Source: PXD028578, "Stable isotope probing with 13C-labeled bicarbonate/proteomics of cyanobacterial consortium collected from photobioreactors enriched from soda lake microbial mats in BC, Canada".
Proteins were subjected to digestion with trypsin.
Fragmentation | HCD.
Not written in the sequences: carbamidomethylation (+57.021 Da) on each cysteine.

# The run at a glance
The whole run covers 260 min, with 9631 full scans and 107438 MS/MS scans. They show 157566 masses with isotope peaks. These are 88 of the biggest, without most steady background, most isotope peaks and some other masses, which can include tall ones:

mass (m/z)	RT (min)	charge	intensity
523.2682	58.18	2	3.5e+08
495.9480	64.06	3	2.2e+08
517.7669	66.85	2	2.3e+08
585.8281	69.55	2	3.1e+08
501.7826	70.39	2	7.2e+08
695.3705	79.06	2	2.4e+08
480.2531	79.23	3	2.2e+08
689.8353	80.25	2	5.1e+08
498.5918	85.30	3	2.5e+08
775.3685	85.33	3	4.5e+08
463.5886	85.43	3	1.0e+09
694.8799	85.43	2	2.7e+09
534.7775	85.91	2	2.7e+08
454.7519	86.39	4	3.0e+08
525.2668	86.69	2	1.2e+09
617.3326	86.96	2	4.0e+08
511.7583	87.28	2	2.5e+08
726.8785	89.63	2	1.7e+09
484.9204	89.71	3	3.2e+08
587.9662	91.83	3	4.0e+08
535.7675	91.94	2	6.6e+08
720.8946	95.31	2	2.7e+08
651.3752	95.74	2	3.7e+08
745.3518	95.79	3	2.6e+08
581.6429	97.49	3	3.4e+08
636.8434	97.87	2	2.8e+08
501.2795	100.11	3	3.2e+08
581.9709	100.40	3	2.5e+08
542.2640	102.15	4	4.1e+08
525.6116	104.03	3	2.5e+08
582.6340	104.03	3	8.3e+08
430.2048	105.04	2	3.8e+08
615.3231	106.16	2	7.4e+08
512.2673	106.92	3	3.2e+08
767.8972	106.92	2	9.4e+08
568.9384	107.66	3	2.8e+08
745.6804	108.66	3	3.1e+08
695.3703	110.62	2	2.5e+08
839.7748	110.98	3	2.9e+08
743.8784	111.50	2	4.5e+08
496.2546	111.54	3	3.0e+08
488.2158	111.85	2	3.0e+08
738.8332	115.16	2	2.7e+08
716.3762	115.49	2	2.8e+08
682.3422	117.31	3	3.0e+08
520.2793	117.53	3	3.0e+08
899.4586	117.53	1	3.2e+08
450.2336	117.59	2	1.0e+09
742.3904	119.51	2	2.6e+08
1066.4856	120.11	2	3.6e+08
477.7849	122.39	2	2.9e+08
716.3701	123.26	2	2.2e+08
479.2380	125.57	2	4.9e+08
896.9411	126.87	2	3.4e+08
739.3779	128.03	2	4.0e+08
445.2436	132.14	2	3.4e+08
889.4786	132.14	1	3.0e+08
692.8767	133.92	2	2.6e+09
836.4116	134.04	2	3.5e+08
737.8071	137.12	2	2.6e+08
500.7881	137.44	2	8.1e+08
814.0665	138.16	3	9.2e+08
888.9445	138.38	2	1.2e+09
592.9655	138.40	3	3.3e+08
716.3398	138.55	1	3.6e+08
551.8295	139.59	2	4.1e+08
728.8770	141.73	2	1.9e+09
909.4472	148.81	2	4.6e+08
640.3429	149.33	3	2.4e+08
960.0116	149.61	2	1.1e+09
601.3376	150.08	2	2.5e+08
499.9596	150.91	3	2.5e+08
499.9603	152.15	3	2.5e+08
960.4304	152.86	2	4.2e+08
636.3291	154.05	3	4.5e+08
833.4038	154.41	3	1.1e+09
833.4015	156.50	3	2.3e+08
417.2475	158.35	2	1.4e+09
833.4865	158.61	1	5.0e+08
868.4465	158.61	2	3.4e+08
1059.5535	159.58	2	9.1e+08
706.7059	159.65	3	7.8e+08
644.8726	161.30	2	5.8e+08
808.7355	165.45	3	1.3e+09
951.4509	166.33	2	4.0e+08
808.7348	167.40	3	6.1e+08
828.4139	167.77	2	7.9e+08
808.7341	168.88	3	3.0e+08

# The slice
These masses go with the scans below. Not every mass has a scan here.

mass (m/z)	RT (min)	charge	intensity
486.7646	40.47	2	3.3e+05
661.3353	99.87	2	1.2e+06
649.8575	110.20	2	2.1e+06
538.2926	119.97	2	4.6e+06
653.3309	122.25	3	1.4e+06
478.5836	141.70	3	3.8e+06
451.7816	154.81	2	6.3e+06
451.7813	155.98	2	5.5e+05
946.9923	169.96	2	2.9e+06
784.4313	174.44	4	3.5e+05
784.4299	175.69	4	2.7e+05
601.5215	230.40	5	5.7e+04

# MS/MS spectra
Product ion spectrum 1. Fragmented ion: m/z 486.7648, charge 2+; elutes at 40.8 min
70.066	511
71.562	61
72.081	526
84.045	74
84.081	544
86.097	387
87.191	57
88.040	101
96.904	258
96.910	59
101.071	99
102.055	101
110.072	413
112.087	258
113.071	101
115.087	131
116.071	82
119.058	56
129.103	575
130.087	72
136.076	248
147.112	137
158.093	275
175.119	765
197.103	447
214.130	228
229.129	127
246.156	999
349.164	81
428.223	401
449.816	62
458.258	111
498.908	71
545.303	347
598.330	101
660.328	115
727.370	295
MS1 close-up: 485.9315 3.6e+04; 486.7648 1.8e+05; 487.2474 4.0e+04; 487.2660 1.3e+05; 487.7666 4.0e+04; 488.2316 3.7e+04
Peaks accounted for:
| m/z | ion |
|---|---|
| 175.119 | y1 |
| 246.156 | y2 |
| 545.303 | y5 |
| 660.328 | y6 |
| 458.258 | y8^2+ |
| 214.130 | b2 |
| 428.223 | b4 |
| 598.330 | b6 |
| 727.370 | b7 |
| 158.093 | y1-17 |
| 229.129 | y2-17 |
| 197.103 | b2-17 |
| 72.081 | imm. V |
| 84.045 | imm. E-18 |
| 86.097 | imm. L/I |
| 88.040 | imm. D |
| 102.055 | imm. E |
| 112.087 | imm. R-17 |
Call: GRVDGLEAR
Conf.: 99%

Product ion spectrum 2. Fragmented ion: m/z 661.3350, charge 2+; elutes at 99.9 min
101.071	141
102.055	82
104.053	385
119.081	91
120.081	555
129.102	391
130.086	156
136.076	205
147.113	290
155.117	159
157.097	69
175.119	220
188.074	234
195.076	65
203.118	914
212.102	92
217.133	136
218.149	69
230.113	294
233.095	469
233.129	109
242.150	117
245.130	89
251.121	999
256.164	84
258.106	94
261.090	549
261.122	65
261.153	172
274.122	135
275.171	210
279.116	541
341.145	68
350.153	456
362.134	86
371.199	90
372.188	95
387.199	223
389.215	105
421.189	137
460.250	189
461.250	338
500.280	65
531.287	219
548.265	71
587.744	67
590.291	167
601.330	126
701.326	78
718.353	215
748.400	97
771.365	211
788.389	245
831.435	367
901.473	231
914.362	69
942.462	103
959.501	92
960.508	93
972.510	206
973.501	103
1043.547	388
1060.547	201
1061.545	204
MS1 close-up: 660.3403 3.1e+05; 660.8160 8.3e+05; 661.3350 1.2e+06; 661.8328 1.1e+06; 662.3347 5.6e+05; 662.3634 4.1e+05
Peaks accounted for:
| m/z | ion |
|---|---|
| 147.113 | y1 |
| 261.153 | y2 |
| 389.215 | y3 |
| 460.250 | y4 |
| 531.287 | y5 |
| 788.389 | y7 |
| 901.473 | y8 |
| 972.510 | y9 |
| 1043.547 | y10 |
| 279.116 | b2 |
| 350.153 | b3 |
| 421.189 | b4 |
| 129.102 | y1-18 |
| 130.086 | y1-17 |
| 372.188 | y3-17 |
| 771.365 | y7-17 |
| 251.121 | a2 |
| 230.113 | internal QE-28 |
| 242.150 | internal LQ |
| 256.164 | internal AAL |
| 258.106 | internal QE |
| 274.122 | internal MAA |
| 101.071 | imm. Q |
| 102.055 | imm. E |
| 104.053 | imm. M |
| 120.081 | imm. F |
Call: FMAALQEAAQNK
Conf.: 99%

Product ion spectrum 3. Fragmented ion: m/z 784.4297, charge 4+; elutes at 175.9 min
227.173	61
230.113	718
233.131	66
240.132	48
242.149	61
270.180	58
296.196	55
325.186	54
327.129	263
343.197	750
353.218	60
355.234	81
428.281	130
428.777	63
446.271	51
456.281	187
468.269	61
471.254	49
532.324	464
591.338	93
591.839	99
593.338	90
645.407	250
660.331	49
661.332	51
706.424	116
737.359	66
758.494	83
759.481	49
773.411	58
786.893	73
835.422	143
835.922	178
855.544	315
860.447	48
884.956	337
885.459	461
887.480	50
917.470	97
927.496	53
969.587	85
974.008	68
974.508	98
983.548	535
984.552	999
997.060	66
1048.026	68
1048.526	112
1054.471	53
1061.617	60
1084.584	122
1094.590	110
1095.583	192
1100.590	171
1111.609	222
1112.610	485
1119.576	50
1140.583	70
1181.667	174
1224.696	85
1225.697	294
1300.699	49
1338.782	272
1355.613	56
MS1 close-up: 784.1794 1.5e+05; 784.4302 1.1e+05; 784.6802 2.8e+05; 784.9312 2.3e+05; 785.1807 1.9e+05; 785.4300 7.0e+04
Peaks accounted for:
| m/z | ion |
|---|---|
| 532.324 | y4 |
| 645.407 | y5 |
| 758.494 | y6 |
| 855.544 | y7 |
| 969.587 | y8 |
| 1181.667 | y10 |
| 591.338 | y10^2+ |
| 591.839 | y10^2+ isotope |
Call: IAPPTSGEKVTFKDGEPVVPDNPIIPFIR isolated at M+1
Conf.: 90%

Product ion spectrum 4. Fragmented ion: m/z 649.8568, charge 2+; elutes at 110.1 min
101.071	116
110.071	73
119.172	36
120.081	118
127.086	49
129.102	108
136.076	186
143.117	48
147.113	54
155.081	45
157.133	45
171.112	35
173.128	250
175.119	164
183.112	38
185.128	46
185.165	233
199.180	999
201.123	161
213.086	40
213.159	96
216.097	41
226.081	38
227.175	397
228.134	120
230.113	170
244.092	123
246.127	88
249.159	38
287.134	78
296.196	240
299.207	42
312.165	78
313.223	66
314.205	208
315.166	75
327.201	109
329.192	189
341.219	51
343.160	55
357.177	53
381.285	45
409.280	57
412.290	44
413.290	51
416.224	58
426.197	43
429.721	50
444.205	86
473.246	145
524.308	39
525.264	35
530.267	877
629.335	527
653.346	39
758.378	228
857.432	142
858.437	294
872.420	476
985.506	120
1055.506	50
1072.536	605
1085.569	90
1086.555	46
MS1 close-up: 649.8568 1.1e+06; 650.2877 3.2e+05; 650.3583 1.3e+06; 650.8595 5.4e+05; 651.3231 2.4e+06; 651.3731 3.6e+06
Peaks accounted for:
| m/z | ion |
|---|---|
| 175.119 | y1 |
| 329.192 | y3 |
| 416.224 | y4 |
| 473.246 | y5 |
| 530.267 | y6 |
| 629.335 | y7 |
| 758.378 | y8 |
| 872.420 | y9 |
| 985.506 | y10 |
| 1072.536 | y11 |
| 227.175 | b2 |
| 314.205 | b3 |
| 312.165 | y3-17 |
| 1055.506 | y11-17 |
| 296.196 | b3-18 |
| 409.280 | b4-18 |
| 524.308 | b5-17 |
| 653.346 | b6-17 |
| 199.180 | a2 |
| 127.086 | internal PG-28 |
| 155.081 | internal PG |
| 173.128 | internal IS-28 |
| 183.112 | internal IS-18 |
| 201.123 | internal IS |
| 216.097 | internal NE-28 |
| 226.081 | internal NE-18 |
| 228.134 | internal LN |
| 244.092 | internal NE |
| 315.166 | internal SLN |
| 343.160 | internal NEV |
| 357.177 | internal LNE |
| 444.205 | internal SLNE |
Call: LISLNEVGGSPGR
Conf.: 99%

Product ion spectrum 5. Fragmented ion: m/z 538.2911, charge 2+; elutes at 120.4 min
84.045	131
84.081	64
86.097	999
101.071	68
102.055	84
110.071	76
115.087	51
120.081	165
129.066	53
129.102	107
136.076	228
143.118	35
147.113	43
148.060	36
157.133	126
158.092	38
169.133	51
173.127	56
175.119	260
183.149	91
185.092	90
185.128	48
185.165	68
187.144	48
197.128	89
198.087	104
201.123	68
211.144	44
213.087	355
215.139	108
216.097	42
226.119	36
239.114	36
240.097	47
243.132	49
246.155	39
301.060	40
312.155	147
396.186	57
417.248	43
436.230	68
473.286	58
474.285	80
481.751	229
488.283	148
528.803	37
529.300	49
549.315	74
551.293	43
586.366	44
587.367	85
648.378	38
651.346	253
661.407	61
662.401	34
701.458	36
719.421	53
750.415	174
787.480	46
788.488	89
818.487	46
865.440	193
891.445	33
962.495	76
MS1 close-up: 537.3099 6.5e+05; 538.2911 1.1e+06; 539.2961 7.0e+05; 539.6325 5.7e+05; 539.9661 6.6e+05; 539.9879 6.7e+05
Peaks accounted for:
| m/z | ion |
|---|---|
| 175.119 | y1 |
| 417.248 | y3 |
| 488.283 | y4 |
| 651.346 | y5 |
| 750.415 | y6 |
| 865.440 | y7 |
| 962.495 | y8 |
| 481.751 | y8^2+ |
| 211.144 | b2 |
| 158.092 | y1-17 |
| 183.149 | a2 |
| 157.133 | internal AL-28 |
| 185.092 | internal PD-28 |
| 185.128 | internal AL |
| 213.087 | internal PD |
| 215.139 | internal LE-28 |
| 243.132 | internal LE |
| 312.155 | internal PDV |
| 84.045 | imm. E-18 |
| 86.097 | imm. L/I |
| 102.055 | imm. E |
| 136.076 | imm. Y |
Call: IPDVYALER
Conf.: 99%

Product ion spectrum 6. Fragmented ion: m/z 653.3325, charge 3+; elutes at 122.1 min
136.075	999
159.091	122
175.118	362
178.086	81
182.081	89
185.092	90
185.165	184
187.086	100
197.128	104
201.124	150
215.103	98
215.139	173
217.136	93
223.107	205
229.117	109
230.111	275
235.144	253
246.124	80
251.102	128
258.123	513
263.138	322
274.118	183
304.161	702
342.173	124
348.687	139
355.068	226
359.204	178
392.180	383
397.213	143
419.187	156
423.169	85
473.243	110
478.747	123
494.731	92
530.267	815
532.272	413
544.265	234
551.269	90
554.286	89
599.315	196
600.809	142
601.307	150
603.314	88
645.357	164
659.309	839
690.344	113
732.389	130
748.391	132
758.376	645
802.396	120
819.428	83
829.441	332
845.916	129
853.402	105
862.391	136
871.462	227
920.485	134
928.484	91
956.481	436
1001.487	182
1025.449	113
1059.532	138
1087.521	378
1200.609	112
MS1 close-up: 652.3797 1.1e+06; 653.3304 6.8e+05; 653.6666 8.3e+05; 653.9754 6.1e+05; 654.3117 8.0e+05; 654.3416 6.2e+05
Peaks accounted for:
| m/z | ion |
|---|---|
| 175.118 | y1 |
| 359.204 | y3 |
| 473.243 | y4 |
| 530.267 | y5 |
| 659.309 | y6 |
| 758.376 | y7 |
| 871.462 | y8 |
| 229.117 | b2 |
| 599.315 | b5 |
| 348.687 | b6^2+ |
| 397.213 | b7^2+ |
| 956.481 | b8 |
| 478.747 | b8^2+ |
| 1087.521 | b9 |
| 544.265 | b9^2+ |
| 1200.609 | b10 |
| 600.809 | b10^2+ |
| 342.173 | y3-17 |
| 201.124 | a2 |
| 928.484 | a8 |
| 1059.532 | a9 |
| 185.092 | internal PS |
| 197.128 | internal VP |
| 215.103 | internal DV |
| 136.075 | imm. Y |
| 601.307 | b10^2+ isotope |
Call: IDRDVPPYMLVEGNPSR
Conf.: 99%

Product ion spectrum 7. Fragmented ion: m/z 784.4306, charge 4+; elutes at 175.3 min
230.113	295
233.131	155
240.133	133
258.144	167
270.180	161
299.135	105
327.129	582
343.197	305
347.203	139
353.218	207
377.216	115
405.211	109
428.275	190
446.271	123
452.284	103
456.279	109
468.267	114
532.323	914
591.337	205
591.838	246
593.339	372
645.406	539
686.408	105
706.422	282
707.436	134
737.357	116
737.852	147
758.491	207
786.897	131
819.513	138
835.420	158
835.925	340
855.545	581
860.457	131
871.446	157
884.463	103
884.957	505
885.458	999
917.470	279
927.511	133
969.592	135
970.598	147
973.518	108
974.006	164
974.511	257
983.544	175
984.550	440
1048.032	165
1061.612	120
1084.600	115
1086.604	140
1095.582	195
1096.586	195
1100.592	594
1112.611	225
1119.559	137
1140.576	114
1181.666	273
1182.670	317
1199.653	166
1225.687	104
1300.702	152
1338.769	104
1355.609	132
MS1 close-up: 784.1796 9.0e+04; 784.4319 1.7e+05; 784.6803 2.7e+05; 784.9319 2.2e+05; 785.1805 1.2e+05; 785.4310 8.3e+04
Peaks accounted for:
| m/z | ion |
|---|---|
| 532.323 | y4 |
| 645.406 | y5 |
| 758.491 | y6 |
| 855.545 | y7 |
| 428.275 | y7^2+ |
| 969.592 | y8 |
| 1181.666 | y10 |
| 591.337 | y10^2+ |
| 327.129 | internal PDN |
| 377.216 | internal TFK |
| 591.838 | y10^2+ isotope |
| 970.598 | y8 isotope |
| 1182.670 | y10 isotope |
Call: IAPPTSGEKVTFKDGEPVVPDNPIIPFIR isolated at M+1
Conf.: 90%

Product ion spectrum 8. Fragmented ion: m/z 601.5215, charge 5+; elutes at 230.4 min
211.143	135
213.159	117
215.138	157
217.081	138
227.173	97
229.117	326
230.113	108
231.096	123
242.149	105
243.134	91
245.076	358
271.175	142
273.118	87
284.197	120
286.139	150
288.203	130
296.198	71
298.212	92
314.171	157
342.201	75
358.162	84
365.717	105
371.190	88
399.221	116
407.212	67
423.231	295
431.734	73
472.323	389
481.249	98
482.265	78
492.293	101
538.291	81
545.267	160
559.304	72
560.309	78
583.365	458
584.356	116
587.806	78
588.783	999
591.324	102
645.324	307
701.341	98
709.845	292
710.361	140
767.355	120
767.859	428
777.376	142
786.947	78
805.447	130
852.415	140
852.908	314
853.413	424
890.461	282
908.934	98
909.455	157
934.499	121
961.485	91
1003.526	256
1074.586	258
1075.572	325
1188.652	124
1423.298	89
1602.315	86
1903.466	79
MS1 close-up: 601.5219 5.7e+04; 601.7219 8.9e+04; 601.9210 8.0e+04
Peaks accounted for:
| m/z | ion |
|---|---|
| 365.717 | y6^2+ |
| 423.231 | y7^2+ |
| 545.267 | y9^2+ |
| 588.783 | y10^2+ |
| 645.324 | y11^2+ |
| 709.845 | y12^2+ |
| 767.355 | y13^2+ |
| 852.415 | y15^2+ |
| 777.376 | b6 |
| 890.461 | b7 |
| 1074.586 | b9 |
| 701.341 | y12-17^2+ |
| 284.197 | internal ILG |
| 286.139 | internal GLD |
| 298.212 | internal IIA |
| 342.201 | internal DII |
| 358.162 | internal LDE |
| 371.190 | internal ELQ |
| 399.221 | internal LGLD |
Call: YKELQDIIAILGLDELSEDDRQTVAR
Conf.: 90%

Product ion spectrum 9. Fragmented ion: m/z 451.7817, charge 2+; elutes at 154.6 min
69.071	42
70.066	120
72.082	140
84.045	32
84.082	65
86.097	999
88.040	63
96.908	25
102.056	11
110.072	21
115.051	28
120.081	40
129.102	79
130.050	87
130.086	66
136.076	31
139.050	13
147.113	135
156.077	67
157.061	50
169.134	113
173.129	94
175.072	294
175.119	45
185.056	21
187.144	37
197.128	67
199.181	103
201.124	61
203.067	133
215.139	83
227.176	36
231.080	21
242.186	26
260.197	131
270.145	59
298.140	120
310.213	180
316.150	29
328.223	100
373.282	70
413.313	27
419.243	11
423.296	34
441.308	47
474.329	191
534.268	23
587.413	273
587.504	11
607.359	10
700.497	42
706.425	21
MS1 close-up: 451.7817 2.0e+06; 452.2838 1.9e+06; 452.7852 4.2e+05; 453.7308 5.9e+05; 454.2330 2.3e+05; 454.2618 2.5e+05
Peaks accounted for:
| m/z | ion |
|---|---|
| 147.113 | y1 |
| 260.197 | y2 |
| 373.282 | y3 |
| 474.329 | y4 |
| 587.413 | y5 |
| 700.497 | y6 |
| 203.067 | b2 |
| 316.150 | b3 |
| 129.102 | y1-18 |
| 130.086 | y1-17 |
| 242.186 | y2-18 |
| 185.056 | b2-18 |
| 298.140 | b3-18 |
| 88.040 | a1 |
| 175.072 | a2 |
| 173.129 | internal SI-28 |
| 187.144 | internal IT-28 |
| 197.128 | internal IT-18 |
| 199.181 | internal II-28 |
| 201.124 | internal SI |
| 215.139 | internal IT |
| 227.176 | internal II |
| 310.213 | internal IIT-18 |
| 328.223 | internal IIT |
| 441.308 | internal IITL |
| 84.082 | imm. K-17 |
| 86.097 | imm. L/I |
Call: DSIITLLK
Conf.: 99%

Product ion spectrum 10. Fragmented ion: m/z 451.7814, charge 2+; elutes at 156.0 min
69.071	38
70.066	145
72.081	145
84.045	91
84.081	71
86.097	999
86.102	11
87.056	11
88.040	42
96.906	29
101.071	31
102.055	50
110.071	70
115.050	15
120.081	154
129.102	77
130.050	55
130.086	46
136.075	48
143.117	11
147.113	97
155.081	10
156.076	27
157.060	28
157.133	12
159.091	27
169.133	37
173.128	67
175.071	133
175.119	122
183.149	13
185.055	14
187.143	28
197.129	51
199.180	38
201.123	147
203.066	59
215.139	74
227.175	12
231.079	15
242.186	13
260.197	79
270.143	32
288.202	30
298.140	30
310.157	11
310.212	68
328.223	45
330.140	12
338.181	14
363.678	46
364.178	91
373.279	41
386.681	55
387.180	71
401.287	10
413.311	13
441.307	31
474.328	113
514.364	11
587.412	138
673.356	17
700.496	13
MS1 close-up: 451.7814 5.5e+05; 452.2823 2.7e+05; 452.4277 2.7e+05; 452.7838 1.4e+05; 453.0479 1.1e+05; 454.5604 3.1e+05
The same precursor as scan 9. The peaks in common include that scan's b2, y1, y2, y3, y4, y5 and y6.
Peaks accounted for:
| m/z | ion |
|---|---|
| 147.113 | y1 |
| 260.197 | y2 |
| 373.279 | y3 |
| 474.328 | y4 |
| 587.412 | y5 |
| 700.496 | y6 |
| 203.066 | b2 |
| 129.102 | y1-18 |
| 130.086 | y1-17 |
| 242.186 | y2-18 |
| 185.055 | b2-18 |
| 298.140 | b3-18 |
| 88.040 | a1 |
| 175.071 | a2 |
| 173.128 | internal SI-28 |
| 187.143 | internal IT-28 |
| 197.129 | internal IT-18 |
| 199.180 | internal II-28 |
| 201.123 | internal SI |
| 215.139 | internal IT |
| 227.175 | internal II |
| 310.212 | internal IIT-18 |
| 328.223 | internal IIT |
| 441.307 | internal IITL |
| 84.081 | imm. K-17 |
| 86.097 | imm. L/I |
Call: DSIITLLK
Conf.: 99%

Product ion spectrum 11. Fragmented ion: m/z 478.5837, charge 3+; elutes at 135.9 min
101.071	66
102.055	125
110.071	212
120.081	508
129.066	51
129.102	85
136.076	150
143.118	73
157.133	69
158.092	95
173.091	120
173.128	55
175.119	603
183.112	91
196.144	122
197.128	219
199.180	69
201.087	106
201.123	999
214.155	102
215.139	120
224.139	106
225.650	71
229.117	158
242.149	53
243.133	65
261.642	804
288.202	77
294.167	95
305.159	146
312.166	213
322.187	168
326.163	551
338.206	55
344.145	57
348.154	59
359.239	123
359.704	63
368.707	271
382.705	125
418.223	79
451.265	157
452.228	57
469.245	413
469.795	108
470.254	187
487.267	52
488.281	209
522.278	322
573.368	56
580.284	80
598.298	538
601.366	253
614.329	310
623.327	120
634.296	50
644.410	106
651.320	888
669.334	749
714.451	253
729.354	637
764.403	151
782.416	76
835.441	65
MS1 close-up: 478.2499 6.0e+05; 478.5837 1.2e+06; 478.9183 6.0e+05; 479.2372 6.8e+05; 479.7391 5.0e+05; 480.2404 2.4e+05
Peaks accounted for: -
Call: no peptide assigned

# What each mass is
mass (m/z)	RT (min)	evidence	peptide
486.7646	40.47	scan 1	GRVDGLEAR
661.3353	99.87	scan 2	FMAALQEAAQNK
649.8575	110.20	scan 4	LISLNEVGGSPGR
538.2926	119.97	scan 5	IPDVYALER
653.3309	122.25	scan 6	IDRDVPPYMLVEGNPSR
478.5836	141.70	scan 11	unassigned
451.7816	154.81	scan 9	DSIITLLK
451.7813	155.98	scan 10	DSIITLLK
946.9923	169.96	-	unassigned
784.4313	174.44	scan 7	IAPPTSGEKVTFKDGEPVVPDNPIIPFIR isolated at M+1
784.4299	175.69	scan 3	IAPPTSGEKVTFKDGEPVVPDNPIIPFIR isolated at M+1
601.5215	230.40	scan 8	YKELQDIIAILGLDELSEDDRQTVAR